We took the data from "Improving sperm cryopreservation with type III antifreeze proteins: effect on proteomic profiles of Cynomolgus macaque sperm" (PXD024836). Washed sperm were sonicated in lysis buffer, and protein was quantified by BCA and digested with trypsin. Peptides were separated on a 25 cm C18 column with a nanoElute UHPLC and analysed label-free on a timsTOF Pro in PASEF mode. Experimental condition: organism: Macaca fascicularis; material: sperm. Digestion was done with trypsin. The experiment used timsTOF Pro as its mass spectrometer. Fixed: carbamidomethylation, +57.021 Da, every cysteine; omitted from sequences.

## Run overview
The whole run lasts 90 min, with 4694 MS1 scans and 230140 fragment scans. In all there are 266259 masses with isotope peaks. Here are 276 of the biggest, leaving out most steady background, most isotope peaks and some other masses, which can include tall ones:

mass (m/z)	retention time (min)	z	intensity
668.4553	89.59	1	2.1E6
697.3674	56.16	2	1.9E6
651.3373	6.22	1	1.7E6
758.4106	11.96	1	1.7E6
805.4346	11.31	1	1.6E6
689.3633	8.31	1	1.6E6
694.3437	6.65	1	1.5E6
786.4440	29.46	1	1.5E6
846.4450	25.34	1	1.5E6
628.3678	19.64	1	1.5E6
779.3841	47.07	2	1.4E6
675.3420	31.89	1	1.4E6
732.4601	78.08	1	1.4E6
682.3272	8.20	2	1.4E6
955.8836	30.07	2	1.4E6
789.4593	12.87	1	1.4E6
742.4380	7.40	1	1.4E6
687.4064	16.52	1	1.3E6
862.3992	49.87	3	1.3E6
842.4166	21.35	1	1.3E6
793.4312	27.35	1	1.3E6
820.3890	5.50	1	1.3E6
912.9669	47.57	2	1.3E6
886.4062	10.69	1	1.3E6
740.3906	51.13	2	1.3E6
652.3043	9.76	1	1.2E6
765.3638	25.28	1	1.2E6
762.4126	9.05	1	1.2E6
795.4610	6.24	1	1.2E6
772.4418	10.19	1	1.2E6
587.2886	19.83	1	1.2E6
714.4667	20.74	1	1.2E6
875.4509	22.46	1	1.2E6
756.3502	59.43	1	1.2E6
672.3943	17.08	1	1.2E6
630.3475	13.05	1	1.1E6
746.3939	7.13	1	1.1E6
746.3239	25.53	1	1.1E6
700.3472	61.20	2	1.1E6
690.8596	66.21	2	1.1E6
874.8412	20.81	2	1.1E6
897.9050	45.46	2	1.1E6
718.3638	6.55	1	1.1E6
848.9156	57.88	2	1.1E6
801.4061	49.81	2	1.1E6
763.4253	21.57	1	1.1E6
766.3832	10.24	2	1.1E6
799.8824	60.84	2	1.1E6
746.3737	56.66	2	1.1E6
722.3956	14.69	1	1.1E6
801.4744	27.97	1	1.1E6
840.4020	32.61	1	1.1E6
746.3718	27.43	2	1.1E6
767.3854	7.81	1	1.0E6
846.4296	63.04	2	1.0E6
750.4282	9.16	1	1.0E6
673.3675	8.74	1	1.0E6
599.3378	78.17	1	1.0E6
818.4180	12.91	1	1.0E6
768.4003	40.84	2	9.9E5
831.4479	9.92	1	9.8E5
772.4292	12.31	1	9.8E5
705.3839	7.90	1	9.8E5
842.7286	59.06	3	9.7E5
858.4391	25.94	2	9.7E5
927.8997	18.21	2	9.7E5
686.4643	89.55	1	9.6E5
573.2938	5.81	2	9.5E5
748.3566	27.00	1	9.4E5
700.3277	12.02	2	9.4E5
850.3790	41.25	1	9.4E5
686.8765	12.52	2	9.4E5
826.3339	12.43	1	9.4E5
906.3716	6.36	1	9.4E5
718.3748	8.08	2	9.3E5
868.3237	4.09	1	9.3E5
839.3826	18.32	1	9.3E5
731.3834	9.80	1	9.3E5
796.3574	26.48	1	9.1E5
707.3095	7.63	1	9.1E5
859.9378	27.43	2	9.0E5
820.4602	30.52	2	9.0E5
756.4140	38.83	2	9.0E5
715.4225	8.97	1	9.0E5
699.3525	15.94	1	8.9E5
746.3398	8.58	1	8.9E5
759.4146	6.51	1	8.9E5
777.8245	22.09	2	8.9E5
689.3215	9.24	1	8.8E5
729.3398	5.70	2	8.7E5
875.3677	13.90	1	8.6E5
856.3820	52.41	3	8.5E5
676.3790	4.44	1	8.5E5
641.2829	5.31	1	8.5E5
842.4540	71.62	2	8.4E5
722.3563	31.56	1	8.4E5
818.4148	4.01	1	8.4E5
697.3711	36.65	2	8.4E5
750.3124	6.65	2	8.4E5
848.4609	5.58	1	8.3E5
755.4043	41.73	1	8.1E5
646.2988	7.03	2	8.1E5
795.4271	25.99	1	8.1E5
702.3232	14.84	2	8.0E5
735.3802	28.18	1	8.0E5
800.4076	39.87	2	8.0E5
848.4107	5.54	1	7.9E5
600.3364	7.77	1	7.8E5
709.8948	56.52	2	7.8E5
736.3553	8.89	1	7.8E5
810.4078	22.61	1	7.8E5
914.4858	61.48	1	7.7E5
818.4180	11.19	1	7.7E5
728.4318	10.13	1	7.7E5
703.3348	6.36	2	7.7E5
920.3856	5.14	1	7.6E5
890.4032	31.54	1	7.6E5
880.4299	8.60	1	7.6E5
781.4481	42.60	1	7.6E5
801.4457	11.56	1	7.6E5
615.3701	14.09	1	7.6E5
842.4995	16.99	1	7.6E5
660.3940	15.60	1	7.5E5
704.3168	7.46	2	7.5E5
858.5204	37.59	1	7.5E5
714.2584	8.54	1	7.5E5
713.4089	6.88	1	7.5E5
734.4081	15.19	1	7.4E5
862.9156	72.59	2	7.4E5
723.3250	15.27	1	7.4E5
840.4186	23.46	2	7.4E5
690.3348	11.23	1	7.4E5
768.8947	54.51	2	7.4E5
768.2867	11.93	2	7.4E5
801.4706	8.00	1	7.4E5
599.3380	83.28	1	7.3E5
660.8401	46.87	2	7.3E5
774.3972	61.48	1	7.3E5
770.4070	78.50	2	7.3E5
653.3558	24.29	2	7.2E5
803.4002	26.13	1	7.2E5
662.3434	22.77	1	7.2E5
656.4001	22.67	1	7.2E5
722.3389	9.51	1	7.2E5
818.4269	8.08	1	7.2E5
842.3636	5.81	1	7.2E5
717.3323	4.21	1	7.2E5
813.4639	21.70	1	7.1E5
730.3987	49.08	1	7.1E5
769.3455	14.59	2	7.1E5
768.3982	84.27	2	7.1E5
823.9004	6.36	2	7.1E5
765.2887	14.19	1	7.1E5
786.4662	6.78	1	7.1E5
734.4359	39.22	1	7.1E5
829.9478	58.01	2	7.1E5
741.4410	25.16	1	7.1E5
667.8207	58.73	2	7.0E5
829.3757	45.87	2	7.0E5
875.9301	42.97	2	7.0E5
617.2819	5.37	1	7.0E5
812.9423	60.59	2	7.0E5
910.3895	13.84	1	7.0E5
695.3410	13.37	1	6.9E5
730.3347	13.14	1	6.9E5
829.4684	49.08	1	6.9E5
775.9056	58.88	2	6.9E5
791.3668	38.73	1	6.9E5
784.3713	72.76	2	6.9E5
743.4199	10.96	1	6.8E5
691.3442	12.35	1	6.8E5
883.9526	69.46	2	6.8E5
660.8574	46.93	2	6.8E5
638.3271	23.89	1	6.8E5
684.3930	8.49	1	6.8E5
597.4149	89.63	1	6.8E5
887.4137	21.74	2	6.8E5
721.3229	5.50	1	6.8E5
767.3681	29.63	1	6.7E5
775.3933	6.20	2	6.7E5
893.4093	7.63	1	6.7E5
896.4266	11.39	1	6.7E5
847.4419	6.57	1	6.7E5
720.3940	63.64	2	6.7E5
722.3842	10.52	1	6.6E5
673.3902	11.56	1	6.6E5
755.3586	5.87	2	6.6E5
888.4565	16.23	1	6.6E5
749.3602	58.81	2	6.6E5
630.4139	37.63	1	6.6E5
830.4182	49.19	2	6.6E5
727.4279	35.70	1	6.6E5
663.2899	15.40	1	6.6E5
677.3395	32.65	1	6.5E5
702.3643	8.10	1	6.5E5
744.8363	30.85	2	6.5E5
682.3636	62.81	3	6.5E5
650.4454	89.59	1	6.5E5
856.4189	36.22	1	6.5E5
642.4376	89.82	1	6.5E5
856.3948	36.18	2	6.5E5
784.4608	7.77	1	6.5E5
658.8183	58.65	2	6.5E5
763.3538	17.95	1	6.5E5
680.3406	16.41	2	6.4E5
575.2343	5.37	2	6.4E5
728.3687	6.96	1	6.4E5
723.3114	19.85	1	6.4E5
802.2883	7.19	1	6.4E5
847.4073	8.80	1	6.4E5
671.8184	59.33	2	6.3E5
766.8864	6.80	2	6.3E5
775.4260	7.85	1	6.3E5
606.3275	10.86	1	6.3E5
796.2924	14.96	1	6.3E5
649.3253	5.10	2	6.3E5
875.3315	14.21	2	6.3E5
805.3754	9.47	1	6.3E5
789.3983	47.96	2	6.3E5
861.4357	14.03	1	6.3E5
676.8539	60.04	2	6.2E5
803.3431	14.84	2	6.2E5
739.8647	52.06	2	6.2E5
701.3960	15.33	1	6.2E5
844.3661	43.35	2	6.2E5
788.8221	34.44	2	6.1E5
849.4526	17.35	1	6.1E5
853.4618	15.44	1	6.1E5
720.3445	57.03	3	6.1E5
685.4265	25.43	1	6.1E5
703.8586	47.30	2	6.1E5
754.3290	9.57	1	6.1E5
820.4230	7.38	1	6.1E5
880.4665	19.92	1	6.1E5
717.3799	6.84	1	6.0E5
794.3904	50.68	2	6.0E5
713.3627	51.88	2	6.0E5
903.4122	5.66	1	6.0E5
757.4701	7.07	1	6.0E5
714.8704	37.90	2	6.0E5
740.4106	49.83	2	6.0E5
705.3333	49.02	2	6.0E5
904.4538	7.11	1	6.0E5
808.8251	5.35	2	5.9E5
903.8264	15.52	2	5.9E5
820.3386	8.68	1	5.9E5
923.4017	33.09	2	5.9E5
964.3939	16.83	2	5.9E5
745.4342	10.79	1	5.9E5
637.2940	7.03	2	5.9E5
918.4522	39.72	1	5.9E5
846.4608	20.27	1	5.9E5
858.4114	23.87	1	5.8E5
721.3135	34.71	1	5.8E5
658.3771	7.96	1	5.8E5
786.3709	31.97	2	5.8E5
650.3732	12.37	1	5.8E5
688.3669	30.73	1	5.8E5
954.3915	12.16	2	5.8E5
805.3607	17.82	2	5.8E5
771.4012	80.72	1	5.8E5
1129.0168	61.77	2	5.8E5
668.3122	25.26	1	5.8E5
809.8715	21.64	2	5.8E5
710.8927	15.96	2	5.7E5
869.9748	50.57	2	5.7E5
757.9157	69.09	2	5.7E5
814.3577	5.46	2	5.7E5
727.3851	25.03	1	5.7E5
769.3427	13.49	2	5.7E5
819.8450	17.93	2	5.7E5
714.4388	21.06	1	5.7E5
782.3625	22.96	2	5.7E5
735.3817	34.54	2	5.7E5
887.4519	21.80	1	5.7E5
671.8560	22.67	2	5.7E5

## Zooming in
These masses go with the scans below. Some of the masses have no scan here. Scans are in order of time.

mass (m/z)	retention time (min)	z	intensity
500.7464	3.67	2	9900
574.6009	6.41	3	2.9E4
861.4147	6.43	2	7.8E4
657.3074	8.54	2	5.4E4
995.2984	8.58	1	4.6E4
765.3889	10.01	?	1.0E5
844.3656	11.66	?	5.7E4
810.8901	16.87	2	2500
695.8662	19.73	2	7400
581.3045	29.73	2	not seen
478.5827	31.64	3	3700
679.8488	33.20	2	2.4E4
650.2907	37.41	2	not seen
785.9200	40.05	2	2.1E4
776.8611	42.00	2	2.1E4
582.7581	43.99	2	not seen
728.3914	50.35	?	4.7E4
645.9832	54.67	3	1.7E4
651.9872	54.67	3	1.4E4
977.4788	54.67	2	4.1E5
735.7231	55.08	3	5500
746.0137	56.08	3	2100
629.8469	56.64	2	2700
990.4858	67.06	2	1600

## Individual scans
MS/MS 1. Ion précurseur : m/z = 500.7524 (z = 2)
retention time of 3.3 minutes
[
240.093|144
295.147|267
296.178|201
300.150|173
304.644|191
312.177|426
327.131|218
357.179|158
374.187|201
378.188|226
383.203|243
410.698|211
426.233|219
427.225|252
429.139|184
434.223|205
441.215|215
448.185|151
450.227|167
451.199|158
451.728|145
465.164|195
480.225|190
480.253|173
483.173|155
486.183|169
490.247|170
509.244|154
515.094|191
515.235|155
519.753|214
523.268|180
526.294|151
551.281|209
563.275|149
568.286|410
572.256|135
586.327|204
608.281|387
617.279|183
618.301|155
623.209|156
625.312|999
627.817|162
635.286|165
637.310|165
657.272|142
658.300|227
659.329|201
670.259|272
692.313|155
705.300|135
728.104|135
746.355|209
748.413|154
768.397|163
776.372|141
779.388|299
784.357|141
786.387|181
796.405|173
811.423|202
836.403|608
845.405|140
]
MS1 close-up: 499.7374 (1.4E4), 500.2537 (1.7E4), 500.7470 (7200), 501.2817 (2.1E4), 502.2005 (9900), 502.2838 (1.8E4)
Best hit: FGK[Carbamyl]GGQAHR
Reliability: highly likely
Identified fragments: 625.312: y6 | 836.403: y8-17 | 312.177: y2 | 568.286: y5 | 608.281: y6-17 | 779.388: y7-17 | 295.147: y2-17 | 427.225: y8^2+ | 304.644: y6-17^2+ | 796.405: y7 | 490.247: b5 | 618.301: b6

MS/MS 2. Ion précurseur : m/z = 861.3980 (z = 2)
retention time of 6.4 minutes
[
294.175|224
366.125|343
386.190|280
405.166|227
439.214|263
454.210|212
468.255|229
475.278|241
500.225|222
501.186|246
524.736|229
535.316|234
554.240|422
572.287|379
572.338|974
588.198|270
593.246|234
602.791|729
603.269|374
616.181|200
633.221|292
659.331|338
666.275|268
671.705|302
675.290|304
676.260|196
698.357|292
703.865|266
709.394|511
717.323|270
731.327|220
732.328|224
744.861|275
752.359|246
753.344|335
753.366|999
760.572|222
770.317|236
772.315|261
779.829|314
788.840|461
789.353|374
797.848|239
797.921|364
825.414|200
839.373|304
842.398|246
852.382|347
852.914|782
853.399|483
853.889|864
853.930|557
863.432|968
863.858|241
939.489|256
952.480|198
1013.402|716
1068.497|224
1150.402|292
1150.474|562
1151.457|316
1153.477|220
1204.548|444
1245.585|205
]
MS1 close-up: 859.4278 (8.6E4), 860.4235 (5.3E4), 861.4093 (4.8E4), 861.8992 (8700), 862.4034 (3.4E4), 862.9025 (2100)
Best hit: TDTSLHDQDHPTLNK
Reliability: almost certain
Identified fragments: 753.366: y13^2+ | 572.338: y5 | 602.791: y10^2+ | 1013.402: b9 | 1150.474: b10 | 709.394: y6 | 1204.548: y10 | 852.382: precursor-18^2+ | 659.331: y11^2+ | 779.829: b14-17^2+ | 744.861: y13-17^2+ | 666.275: b12-17^2+ | 475.278: y4 | 770.317: b7 | 405.166: b4 | 500.225: b5-18 | 731.327: b13^2+ | 952.480: y8

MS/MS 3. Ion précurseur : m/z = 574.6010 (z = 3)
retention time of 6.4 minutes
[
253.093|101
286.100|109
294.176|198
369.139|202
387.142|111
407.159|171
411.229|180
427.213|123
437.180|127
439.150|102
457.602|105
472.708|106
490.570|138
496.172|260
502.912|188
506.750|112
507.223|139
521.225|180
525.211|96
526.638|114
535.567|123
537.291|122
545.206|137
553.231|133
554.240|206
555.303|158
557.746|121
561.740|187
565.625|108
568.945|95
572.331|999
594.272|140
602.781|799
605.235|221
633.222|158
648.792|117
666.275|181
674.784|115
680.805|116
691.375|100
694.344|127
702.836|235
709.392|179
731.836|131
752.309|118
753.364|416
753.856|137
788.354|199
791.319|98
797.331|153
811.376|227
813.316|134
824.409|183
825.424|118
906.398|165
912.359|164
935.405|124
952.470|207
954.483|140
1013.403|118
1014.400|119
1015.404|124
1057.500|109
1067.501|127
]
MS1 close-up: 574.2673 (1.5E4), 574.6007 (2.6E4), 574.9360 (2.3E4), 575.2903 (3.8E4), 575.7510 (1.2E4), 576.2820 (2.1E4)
The same neutral mass as scan 2, at another charge and at about the same time. The peaks in common include scan 2's b9, y5, y6, y8, y10^2+ and y13^2+.
Best hit: TDTSLHDQDHPTLNK
Reliability: almost certain
Identified fragments: 572.331: y5 | 602.781: y10^2+ | 753.364: y13^2+ | 496.172: internal-HDQD | 702.836: y12^2+ | 952.470: y8 | 788.354: b14^2+ | 824.409: y7 | 666.275: b12-17^2+ | 709.392: y6 | 555.303: y5-17 | 594.272: y10-17^2+ | 1067.501: y9 | 1015.404: b9 iso2 | 1014.400: b9 iso1 | 752.309: b7-18 | 1013.403: b9 | 674.784: b12^2+ | 387.142: b4-18 | 691.375: y6-18

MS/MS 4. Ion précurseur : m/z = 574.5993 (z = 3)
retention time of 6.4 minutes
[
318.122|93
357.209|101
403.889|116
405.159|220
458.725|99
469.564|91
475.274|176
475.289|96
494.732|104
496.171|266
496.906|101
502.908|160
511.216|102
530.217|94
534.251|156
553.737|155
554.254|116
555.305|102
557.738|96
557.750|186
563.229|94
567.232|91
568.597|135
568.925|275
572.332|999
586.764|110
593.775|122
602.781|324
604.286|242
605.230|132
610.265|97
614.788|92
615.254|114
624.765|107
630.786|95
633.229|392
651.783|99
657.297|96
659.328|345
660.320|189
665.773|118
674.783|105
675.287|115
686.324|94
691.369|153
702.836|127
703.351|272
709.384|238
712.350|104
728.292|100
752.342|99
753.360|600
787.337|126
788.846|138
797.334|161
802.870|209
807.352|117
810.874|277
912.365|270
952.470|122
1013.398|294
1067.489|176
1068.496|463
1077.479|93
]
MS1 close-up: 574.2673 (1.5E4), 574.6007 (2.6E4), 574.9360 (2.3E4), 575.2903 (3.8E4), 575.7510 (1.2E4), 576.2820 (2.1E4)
Same precursor as scan 3 and at about the same time. The peaks in common include that scan's b12^2+, y5, y6, y8, y9, y10^2+, y12^2+ and y13^2+.
Best hit: TDTSLHDQDHPTLNK
Reliability: almost certain
Identified fragments: 572.332: y5 | 753.360: y13^2+ | 659.328: y11^2+ | 602.781: y10^2+ | 1013.398: b9 | 810.874: y14^2+ | 568.925: precursor-17^3+ | 496.171: internal-HDQD | 709.384: y6 | 405.159: b4 | 1067.489: y9 | 534.251: y9^2+ | 568.597: precursor-18^3+ | 702.836: y12^2+ | 952.470: y8 | 593.775: y10-18^2+ | 665.773: b12-18^2+ | 675.287: b12^2+ iso1 | 615.254: b11-18^2+ | 674.783: b12^2+ | 555.305: y5-17 | 357.209: y3-17 | 318.122: b3

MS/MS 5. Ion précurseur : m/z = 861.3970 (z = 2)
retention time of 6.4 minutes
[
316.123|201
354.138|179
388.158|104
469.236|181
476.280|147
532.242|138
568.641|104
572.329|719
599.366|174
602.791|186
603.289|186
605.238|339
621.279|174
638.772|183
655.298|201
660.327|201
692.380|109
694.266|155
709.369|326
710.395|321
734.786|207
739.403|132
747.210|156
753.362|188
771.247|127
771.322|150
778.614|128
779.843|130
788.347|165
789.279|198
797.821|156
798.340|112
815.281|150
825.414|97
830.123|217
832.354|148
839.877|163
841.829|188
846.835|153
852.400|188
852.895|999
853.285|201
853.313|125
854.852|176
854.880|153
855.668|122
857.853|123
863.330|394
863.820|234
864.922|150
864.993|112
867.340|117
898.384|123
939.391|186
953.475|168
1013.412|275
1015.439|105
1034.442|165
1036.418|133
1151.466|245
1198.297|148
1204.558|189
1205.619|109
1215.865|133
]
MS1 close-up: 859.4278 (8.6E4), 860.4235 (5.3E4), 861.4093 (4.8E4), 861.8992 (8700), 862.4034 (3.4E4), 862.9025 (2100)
The same neutral mass as scan 3, in a different charge state and at about the same time. The peaks in common include scan 3's b9, b14^2+, y5, y10^2+ and y13^2+.
Best hit: TDTSLHDQDHPTLNK
Reliability: almost certain
Identified fragments: 852.895: precursor-17^2+ | 572.329: y5 | 1013.412: b9 | 655.298: b6 | 1204.558: y10 | 753.362: y13^2+ | 852.400: precursor-18^2+ | 602.791: y10^2+ | 603.289: y10^2+ iso1 | 788.347: b14^2+ | 779.843: b14-17^2+ | 898.384: b8

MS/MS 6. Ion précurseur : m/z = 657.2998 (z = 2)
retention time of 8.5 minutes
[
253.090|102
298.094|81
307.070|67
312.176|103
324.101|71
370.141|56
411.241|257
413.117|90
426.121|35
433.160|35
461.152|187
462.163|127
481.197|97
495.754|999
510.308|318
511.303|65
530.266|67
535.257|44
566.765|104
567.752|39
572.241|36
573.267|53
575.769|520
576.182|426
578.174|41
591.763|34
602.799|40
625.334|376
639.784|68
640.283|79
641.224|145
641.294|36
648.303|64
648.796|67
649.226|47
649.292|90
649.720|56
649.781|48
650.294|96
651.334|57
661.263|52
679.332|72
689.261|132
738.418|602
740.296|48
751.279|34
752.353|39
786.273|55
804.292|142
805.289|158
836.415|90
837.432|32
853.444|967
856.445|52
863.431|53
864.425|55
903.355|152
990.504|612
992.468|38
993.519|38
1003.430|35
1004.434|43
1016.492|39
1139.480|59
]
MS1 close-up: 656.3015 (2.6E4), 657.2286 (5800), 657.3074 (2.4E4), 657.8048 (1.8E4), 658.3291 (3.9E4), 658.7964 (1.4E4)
Best hit: YCHDLDVVHR
Reliability: almost certain
Identified fragments: 495.754: y8^2+ | 853.444: y7 | 990.504: y8 | 738.418: y6 | 575.769: y9^2+ | 576.182: b4 | 625.334: y5 | 510.308: y4 | 411.241: y3 | 461.152: b3 | 903.355: b7 | 804.292: b6 | 689.261: b5 | 566.765: y9-18^2+ | 312.176: y2 | 253.090: internal-HD | 481.197: internal-HDLD | 836.415: y7-17 | 413.117: internal-CHD | 298.094: internal-CH | 324.101: b2 | 648.303: precursor-18^2+ | 1139.480: b9 | 786.273: b6-18 | 433.160: a3

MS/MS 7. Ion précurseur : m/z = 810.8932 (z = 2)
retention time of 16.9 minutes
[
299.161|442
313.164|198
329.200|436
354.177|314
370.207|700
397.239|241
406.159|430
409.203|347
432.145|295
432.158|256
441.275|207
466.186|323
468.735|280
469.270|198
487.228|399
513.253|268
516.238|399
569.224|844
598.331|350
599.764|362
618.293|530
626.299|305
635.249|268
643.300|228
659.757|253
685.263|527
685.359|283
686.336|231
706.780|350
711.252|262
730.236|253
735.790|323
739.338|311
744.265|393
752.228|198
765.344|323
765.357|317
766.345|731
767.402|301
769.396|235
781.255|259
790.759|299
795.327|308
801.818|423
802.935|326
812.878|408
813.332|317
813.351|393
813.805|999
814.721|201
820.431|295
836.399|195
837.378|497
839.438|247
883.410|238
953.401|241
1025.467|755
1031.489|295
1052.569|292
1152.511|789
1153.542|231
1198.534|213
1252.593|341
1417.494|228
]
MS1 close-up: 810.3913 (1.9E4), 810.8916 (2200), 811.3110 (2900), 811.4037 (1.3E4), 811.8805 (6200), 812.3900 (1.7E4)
Best hit: VQAAVGASTAPVPSDNH
Reliability: about even
Other contenders: VQAAVGTSAAPVPSDNH (less likely)
The fragments do not clearly separate these candidates.
Identified fragments (top candidate): 569.224: y5 | 1152.511: y12 | 370.207: b4 | 765.357: y7 | 626.299: y13^2+ | 767.402: b9-18 | 1052.569: b12 | 839.438: b10-17 | 469.270: b5 | 836.399: y8

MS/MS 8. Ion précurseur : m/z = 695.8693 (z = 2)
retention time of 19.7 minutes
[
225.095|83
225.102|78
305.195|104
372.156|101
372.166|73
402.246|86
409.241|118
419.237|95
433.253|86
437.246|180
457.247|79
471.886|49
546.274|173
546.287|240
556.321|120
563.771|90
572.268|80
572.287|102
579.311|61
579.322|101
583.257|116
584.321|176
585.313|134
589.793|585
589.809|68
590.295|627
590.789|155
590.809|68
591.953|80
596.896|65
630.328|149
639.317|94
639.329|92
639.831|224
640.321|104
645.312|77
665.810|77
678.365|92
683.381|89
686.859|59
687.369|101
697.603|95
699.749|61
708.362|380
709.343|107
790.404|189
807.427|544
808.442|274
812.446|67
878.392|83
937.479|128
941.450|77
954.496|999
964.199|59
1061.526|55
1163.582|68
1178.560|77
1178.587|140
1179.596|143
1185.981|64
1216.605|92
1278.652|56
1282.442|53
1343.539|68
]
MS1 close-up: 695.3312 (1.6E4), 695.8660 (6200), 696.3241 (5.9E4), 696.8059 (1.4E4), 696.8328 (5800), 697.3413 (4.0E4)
Best hit: LVSHFVEEFKR
Reliability: almost certain
Identified fragments: 954.496: y7 | 807.427: y6 | 708.362: y5 | 546.287: y8^2+ | 790.404: y6-17 | 437.246: b4 | 584.321: b5 | 630.328: y10-18^2+ | 1179.596: y9 iso1 | 1178.587: y9 | 937.479: y7-17 | 556.321: a5 | 579.322: y4 | 687.369: precursor-17^2+ | 419.237: b4-18 | 1216.605: b10 | 639.329: y10^2+ | 683.381: b6 | 433.253: y3-17 | 225.095: internal-SH | 941.450: b8 | 372.166: internal-SHF | 589.809: y9^2+ | 686.859: precursor-18^2+

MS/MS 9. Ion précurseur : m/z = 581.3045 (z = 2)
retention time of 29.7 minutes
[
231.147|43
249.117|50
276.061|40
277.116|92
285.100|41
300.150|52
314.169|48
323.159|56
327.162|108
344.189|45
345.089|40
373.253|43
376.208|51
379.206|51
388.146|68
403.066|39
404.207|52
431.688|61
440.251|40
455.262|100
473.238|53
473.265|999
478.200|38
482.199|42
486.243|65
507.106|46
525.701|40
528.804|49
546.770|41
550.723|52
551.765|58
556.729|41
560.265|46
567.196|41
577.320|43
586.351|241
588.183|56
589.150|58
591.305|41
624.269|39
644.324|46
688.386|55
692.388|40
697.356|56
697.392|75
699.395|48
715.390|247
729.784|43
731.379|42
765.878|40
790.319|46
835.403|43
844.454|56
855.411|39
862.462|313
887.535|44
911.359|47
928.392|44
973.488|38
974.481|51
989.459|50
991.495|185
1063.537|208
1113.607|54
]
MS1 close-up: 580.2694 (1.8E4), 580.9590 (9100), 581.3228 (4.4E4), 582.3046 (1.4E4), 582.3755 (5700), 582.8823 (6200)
Best hit: VAEFELPQTK
Reliability: almost certain
Identified fragments: 473.265: y4 | 862.462: y7 | 715.390: y6 | 586.351: y5 | 991.495: y8 | 327.162: internal-PQT | 455.262: y4-18 | 277.116: internal-EF | 697.392: y6-18 | 844.454: y7-18 | 300.150: b3 | 376.208: y3 | 974.481: y8-17 | 973.488: y8-18

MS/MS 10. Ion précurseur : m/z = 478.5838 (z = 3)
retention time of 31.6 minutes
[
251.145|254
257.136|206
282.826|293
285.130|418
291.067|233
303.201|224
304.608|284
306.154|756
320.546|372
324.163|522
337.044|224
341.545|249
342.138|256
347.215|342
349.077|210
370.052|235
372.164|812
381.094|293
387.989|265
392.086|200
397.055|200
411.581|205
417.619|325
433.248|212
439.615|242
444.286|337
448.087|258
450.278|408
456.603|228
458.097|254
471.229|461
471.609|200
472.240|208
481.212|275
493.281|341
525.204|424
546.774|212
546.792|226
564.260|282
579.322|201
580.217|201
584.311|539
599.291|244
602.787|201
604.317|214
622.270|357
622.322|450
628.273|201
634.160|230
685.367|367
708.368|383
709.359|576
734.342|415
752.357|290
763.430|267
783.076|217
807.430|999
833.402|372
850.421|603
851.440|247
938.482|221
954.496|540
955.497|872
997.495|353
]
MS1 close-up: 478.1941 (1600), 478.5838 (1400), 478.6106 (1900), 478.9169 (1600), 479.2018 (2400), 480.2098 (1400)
Best hit: [Carbamyl]-LVSHFVEEFKR
Reliability: less likely
Identified fragments: 807.430: y6 | 954.496: y7 | 450.278: y3 | 708.368: y5 | 433.248: y3-17 | 579.322: y4

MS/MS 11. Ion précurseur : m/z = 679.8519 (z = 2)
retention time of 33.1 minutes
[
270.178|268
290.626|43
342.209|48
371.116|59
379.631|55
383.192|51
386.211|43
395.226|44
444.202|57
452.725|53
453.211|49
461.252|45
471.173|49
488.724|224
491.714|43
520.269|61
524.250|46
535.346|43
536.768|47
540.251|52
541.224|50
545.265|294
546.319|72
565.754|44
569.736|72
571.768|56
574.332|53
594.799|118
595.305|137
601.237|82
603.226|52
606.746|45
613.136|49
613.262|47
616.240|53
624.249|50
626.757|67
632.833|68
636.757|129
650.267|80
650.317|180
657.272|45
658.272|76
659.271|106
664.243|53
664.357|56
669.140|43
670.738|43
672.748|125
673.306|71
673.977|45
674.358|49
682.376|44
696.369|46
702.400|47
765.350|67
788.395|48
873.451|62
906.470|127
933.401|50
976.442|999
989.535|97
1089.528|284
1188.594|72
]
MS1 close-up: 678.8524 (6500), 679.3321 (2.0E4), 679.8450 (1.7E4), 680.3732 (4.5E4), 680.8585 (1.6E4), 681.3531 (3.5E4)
Best hit: GIVIAT[Dehydrated]GDSTVMGR
Reliability: less likely
Identified fragments: 976.442: y10 | 545.265: y11^2+ | 1089.528: y11 | 270.178: b3 | 488.724: y10^2+ | 650.317: y6 | 595.305: y12^2+ iso1 | 594.799: y12^2+ | 1188.594: y12 | 765.350: y7 | 444.202: y9-18^2+ | 453.211: y9^2+

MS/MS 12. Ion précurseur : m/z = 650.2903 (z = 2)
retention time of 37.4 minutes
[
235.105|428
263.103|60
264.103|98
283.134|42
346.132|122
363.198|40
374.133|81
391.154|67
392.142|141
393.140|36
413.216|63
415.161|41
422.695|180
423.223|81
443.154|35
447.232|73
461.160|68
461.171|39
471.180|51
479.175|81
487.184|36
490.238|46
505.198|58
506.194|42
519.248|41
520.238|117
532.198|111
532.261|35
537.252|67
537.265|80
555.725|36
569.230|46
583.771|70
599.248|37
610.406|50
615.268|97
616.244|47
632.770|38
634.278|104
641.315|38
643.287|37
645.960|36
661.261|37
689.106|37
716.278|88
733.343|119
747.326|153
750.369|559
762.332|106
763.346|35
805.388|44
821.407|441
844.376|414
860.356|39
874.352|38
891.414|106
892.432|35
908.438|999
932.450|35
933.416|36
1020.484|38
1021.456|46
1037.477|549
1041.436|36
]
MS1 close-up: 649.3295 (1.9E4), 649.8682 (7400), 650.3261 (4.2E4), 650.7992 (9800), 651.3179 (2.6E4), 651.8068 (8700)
Best hit: DFESAVNNFEK
Reliability: almost certain
Identified fragments: 908.438: y8 | 750.369: y6 | 1037.477: y9 | 821.407: y7 | 235.105: a2 | 392.142: b3 | 733.343: y6-17 | 520.238: y4-17 | 532.198: b5-18 | 891.414: y8-17 | 634.278: y5-17 | 374.133: b3-18 | 423.223: y3 | 479.175: b4 | 537.265: y4 | 583.771: y10-18^2+ | 263.103: b2 | 505.198: internal-NNFE | 519.248: y9^2+ | 860.356: b8-17 | 461.171: b4-18

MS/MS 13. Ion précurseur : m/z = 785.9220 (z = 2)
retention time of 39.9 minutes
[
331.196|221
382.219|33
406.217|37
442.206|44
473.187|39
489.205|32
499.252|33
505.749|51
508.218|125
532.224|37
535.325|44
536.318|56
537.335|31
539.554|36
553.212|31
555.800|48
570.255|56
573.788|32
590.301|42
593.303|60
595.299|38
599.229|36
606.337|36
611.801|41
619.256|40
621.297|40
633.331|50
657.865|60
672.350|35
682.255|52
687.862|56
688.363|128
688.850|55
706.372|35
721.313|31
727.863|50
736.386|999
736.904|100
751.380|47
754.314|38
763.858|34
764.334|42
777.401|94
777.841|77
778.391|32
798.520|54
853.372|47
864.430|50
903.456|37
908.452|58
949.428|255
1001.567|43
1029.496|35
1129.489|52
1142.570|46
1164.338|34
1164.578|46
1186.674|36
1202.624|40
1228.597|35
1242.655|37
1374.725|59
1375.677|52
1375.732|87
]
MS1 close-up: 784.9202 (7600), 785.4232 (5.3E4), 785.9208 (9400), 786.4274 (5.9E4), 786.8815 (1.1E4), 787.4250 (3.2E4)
Best hit: VPPLQQSETFLPSK
Reliability: highly likely
Identified fragments: 736.386: y13^2+ | 331.196: y3 | 777.401: precursor-17^2+ | 1375.732: y12 iso1 | 1374.725: y12 | 908.452: y8 | 687.862: y12^2+ | 727.863: y13-17^2+ | 1164.578: y10 | 535.325: b5 | 573.788: y10-18^2+

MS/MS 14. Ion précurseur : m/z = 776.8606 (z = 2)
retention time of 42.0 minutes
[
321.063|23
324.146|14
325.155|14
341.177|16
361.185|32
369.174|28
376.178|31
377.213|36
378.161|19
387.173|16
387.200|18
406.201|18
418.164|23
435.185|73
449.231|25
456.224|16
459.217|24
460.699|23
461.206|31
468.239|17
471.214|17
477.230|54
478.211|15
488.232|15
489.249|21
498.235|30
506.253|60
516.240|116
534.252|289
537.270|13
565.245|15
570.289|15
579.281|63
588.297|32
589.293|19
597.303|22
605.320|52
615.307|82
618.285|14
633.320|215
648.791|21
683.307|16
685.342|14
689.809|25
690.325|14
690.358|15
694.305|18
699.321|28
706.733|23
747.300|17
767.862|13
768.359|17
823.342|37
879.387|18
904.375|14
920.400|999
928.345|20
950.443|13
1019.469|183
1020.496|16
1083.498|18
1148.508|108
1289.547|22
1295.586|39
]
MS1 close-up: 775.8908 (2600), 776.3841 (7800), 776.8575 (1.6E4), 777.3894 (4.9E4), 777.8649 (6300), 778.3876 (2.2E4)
Best hit: VGTFEVPEDFQER
Reliability: almost certain
Identified fragments: 920.400: y7 | 534.252: b5 | 633.320: b6 | 1019.469: y8 | 516.240: b5-18 | 1148.508: y9 | 615.307: b6-18 | 435.185: internal-GTFE | 579.281: y4 | 506.253: a5 | 477.230: internal-TFEV | 605.320: a6 | 1295.586: y10 | 823.342: y6 | 689.809: y11-18^2+ | 460.699: y7^2+ | 378.161: internal-TFE | 387.200: b4-18 | 694.305: y5 | 768.359: precursor-17^2+ | 767.862: precursor-18^2+

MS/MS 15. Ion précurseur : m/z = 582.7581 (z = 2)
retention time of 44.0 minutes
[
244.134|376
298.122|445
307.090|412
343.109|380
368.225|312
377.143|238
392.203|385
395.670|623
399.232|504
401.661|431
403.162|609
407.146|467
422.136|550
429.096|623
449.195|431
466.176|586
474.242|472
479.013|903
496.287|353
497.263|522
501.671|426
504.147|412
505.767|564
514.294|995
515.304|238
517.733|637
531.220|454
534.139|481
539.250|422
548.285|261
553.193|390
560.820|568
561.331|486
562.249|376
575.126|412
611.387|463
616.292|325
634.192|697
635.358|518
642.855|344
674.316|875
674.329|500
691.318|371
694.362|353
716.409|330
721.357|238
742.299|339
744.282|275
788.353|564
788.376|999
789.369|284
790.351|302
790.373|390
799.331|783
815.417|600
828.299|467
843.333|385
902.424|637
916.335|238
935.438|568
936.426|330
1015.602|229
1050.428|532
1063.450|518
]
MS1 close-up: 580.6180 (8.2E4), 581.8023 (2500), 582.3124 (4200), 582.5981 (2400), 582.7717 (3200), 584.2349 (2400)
Best hit: NDFNCPEIR
Reliability: highly likely
Identified fragments: 788.376: y6 | 514.294: y4 | 634.192: b5-17 | 935.438: y7 | 497.263: y4-17 | 399.232: y3-18 | 674.329: y5 | 496.287: y4-18 | 377.143: b3

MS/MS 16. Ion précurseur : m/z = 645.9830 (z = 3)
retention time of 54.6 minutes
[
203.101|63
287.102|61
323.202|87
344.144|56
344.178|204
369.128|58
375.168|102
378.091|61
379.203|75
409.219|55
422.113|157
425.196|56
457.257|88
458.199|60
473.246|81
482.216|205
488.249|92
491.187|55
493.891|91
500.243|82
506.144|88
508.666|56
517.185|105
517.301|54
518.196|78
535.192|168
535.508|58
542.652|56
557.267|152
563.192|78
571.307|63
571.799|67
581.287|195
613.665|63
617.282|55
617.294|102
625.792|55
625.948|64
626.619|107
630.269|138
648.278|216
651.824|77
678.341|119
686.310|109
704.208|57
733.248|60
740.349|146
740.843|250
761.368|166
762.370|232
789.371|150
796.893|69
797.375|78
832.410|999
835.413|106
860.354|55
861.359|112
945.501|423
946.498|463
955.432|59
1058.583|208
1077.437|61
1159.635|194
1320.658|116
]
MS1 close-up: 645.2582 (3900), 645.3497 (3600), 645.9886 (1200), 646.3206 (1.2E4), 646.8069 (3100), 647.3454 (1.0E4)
Best hit: TEIICCTLIAT[Dehydrated]PVGYDK
Reliability: highly likely
Identified fragments: 832.410: y8 | 946.498: y9 iso1 | 945.501: y9 | 1058.583: y10 | 482.216: y4 | 344.178: b3 | 581.287: y5 | 1159.635: y11 | 535.192: internal-ICCT | 761.368: y7 | 422.113: internal-CCT | 740.349: y13^2+ | 678.341: y6 | 617.294: b5 | 375.168: internal-CTL | 488.249: internal-CTLI | 457.257: b4 | 473.246: y9^2+ | 651.824: y12-17^2+ | 796.893: y14^2+ | 571.799: y11-17^2+ | 203.101: a2 | 571.307: y11-18^2+ | 425.196: y3 | 860.354: b7-18

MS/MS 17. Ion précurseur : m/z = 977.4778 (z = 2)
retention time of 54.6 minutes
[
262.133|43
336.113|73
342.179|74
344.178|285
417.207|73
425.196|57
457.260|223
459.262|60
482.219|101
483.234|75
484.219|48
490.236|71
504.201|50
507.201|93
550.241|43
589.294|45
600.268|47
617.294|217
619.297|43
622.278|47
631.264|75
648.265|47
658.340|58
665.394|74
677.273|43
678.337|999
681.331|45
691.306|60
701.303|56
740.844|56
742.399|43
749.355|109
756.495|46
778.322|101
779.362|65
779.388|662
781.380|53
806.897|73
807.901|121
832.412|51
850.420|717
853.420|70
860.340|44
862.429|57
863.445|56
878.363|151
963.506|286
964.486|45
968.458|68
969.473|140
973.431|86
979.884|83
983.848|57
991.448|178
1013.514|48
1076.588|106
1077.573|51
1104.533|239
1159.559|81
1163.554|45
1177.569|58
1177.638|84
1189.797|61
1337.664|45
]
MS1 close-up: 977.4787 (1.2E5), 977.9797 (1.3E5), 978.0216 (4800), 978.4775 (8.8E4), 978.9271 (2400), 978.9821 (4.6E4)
Relative to scan 16, this peptide measures about 18.01 Da heavier. Shared peaks include scan 16's b3, b4, b5, y3, y4 and y6. Shifted by that mass: scan 16's y7 to 779.388, y8 to 850.420, y9 to 963.506, y10 to 1076.588, y11 to 1177.638.
Best hit: TEIICCTLIATPVGYDK
Reliability: almost certain
Identified fragments: 678.337: y6 | 850.420: y8 | 779.388: y7 | 963.506: y9 | 344.178: b3 | 1104.533: b9 | 457.260: b4 | 617.294: b5 | 991.448: b8 | 878.363: b7 | 749.355: y13^2+ | 1076.588: y10 | 482.219: y4 | 973.431: b8-18 | 1177.638: y11 | 417.207: y8-17^2+ | 336.113: internal-GYD | 853.420: y15-18^2+ | 968.458: precursor-18^2+ | 425.196: y3 | 862.429: y15^2+ | 740.844: y13-17^2+ | 832.412: y8-18 | 589.294: a5 | 1337.664: y12 | 262.133: y2

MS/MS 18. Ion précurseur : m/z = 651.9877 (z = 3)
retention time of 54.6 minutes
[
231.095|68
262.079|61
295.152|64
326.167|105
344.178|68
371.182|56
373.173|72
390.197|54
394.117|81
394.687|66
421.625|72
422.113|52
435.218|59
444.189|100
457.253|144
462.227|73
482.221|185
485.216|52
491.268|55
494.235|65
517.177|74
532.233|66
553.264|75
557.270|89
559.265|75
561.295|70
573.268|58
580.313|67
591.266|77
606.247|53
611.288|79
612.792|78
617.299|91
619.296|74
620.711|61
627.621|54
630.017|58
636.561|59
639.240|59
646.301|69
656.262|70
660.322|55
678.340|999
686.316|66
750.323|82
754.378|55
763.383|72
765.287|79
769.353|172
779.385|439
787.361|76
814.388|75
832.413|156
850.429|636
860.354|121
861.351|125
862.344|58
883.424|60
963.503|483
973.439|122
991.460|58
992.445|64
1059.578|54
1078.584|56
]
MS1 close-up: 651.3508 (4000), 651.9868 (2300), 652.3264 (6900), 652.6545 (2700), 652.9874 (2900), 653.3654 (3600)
Same neutral mass as scan 17, in a different charge state and at about the same time. Recurring here: scan 17's b3, b5, b8, y4, y6, y7, y8 and y9.
Best hit: TEIICCTLIATPVGYDK
Reliability: almost certain
Identified fragments: 678.340: y6 | 850.429: y8 | 963.503: y9 | 779.385: y7 | 482.221: y4 | 832.413: y8-18 | 861.351: b7-18 iso1 | 973.439: b8-18 | 860.354: b7-18 | 326.167: b3-18 | 617.299: b5 | 231.095: b2 | 344.178: b3 | 580.313: y11-18^2+ | 532.233: internal-PVGYD | 991.460: b8 | 660.322: y6-18 | 390.197: y7^2+ | 1059.578: y10-17 | 422.113: internal-CCT

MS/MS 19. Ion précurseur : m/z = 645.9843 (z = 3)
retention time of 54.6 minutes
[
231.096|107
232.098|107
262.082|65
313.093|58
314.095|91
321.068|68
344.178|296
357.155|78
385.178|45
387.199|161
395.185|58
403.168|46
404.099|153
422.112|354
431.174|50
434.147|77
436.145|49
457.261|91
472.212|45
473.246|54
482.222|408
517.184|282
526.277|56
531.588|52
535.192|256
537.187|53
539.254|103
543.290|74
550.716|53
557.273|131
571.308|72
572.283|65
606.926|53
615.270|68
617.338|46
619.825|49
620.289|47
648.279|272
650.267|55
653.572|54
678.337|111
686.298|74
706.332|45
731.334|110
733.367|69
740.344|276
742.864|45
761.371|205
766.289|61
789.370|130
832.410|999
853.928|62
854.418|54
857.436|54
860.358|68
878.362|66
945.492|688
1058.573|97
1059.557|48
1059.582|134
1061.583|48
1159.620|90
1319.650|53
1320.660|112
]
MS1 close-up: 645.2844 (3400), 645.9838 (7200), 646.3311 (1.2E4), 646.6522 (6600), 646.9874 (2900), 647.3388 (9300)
The same precursor as scan 16 and at about the same time. Shared peaks include that scan's y6, y7, y8, y9, y9^2+, y10, y11 and y13^2+.
Best hit: TEIICCTLIAT[Dehydrated]PVGYDK
Reliability: highly likely
Identified fragments: 832.410: y8 | 945.492: y9 | 482.222: y4 | 422.112: internal-CCT | 344.178: b3 | 740.344: y13^2+ | 535.192: internal-ICCT | 761.371: y7 | 387.199: internal-IIC | 404.099: internal-CCT-18 | 678.337: y6 | 731.334: y13-18^2+ | 231.096: b2 | 1058.573: y10 | 457.261: b4 | 1159.620: y11 | 434.147: internal-ICC | 571.308: y11-18^2+ | 860.358: b7-18 | 878.362: b7 | 262.082: internal-CT | 473.246: y9^2+ | 1319.650: y12

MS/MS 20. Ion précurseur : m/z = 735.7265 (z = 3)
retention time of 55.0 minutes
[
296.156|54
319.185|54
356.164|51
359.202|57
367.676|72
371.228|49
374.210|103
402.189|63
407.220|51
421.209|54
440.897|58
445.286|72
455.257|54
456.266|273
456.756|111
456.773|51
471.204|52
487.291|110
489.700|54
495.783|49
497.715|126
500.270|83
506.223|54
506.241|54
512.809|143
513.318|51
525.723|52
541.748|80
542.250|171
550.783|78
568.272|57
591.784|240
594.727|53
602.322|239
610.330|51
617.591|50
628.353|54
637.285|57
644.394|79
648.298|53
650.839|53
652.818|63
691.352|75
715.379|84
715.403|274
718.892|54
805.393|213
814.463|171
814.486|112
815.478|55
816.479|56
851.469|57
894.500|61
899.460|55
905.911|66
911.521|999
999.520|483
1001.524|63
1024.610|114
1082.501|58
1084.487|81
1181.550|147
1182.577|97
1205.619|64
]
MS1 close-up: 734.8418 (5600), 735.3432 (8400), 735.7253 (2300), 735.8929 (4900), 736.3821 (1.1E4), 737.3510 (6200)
Best hit: NYPEGHK[Carbamyl]AAAVLPVLDLAQR
Reliability: more likely than not
Other contenders: [Carbamyl]-NYPEGHKAAAVLPVLDLAQR (less likely)
The doubt is over which residue is modified.
Identified fragments (top candidate): 911.521: y8 | 715.403: y6 | 456.266: y8^2+ | 602.322: y5 | 814.463: y15-17^2+ | 1181.550: b11 | 512.809: y9^2+ | 497.715: b9-17^2+ | 1024.610: y9 | 814.486: y7 | 487.291: y4 | 374.210: y3 | 541.748: b10^2+ | 894.500: y8-17 | 1082.501: b10 | 851.469: y16^2+ | 506.241: b9^2+

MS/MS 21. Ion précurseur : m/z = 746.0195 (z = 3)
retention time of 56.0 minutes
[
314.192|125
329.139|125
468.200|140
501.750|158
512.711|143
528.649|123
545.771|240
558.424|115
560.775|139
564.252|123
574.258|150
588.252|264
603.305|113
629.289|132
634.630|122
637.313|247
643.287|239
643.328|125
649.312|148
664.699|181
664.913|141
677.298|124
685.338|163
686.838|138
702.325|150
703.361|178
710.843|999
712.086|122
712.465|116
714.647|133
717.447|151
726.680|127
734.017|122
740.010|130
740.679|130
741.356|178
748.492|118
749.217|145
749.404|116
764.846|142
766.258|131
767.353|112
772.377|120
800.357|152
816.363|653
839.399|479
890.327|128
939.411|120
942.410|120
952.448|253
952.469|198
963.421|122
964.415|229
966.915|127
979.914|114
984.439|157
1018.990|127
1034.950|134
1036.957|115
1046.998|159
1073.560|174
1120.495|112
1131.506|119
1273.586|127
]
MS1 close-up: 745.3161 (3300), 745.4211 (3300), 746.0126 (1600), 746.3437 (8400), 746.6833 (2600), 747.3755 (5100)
Best hit: RGQMDLDFPSHLMSMETLK
Reliability: highly likely
Identified fragments: 710.843: y12^2+ | 816.363: b7 | 839.399: y7 | 588.252: b5 | 637.313: y11^2+ | 952.469: y8 | 574.258: b10^2+ | 702.325: y12-17^2+ | 764.846: b13^2+ | 740.010: precursor-18^3+ | 314.192: a3 | 963.421: b8 | 939.411: y16-17^2+ | 1036.957: b18-17^2+ | 979.914: b17-18^2+ | 603.305: y5-18

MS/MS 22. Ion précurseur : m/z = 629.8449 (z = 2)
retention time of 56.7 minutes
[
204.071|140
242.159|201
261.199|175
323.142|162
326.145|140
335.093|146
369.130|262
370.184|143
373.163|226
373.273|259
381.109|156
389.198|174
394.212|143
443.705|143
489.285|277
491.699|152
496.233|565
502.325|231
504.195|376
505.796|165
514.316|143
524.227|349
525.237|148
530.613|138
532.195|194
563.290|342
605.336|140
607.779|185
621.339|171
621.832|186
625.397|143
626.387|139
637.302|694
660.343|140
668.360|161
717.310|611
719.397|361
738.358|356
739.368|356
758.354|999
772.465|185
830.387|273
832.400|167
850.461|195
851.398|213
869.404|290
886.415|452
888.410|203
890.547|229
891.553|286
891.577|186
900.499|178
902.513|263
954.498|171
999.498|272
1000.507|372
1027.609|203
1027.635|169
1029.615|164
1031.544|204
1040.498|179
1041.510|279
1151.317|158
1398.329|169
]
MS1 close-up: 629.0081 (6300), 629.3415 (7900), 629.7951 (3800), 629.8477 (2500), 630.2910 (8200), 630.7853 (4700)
Best hit: CAHYLIQLLK
Reliability: almost certain
Identified fragments: 758.354: b6 | 886.415: b7 | 504.195: a4 | 869.404: b7-17 | 999.498: b8 | 369.130: b3 | 373.273: y3 | 890.547: y7 | 532.195: b4 | 621.339: precursor-17^2+ | 1027.635: y8 | 505.796: y8-17^2+ | 323.142: b5^2+ | 443.705: b7^2+ | 514.316: y8^2+

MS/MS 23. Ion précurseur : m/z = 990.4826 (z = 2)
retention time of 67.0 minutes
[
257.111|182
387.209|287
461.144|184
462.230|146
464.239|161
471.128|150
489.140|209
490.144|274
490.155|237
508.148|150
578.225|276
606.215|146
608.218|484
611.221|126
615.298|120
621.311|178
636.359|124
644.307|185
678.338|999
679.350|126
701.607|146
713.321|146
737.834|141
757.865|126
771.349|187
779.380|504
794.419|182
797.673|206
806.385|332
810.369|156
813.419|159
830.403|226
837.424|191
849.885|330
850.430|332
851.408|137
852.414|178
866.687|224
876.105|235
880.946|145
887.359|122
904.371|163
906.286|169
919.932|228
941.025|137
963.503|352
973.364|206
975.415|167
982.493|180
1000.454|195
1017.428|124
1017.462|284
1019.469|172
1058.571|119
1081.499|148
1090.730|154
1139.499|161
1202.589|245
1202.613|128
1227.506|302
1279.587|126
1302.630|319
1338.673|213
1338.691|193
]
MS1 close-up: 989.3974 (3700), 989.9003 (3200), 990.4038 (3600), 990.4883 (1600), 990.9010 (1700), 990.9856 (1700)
Best hit: [Delta:H(2)C(2)]-TEIICCTLIATPVGYDK
Reliability: about even
Identified fragments: 678.338: y6 | 779.380: y7 | 963.503: y9 | 850.430: y8 | 1302.630: b11 | 1017.462: b8 | 257.111: b2 | 904.371: b7 | 1058.571: y10-18

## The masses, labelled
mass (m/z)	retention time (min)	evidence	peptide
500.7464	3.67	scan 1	FGK[Carbamyl]GGQAHR
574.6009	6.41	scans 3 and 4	TDTSLHDQDHPTLNK
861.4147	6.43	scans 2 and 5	TDTSLHDQDHPTLNK
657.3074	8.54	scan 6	YCHDLDVVHR
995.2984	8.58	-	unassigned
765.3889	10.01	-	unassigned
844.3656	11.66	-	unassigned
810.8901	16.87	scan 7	VQAAVGASTAPVPSDNH (uncertain)
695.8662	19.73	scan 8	LVSHFVEEFKR
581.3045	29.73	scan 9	VAEFELPQTK
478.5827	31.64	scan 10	[Carbamyl]-LVSHFVEEFKR (only a guess)
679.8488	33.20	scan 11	GIVIAT[Dehydrated]GDSTVMGR (only a guess)
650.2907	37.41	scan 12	DFESAVNNFEK
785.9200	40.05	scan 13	VPPLQQSETFLPSK
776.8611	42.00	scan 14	VGTFEVPEDFQER
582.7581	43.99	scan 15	NDFNCPEIR
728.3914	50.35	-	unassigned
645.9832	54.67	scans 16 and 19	TEIICCTLIAT[Dehydrated]PVGYDK
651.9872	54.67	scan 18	TEIICCTLIATPVGYDK
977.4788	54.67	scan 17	TEIICCTLIATPVGYDK
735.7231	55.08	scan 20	NYPEGHK[Carbamyl]AAAVLPVLDLAQR (site uncertain)
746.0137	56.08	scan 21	RGQMDLDFPSHLMSMETLK
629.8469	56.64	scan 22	CAHYLIQLLK
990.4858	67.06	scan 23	[Delta:H(2)C(2)]-TEIICCTLIATPVGYDK (only a guess)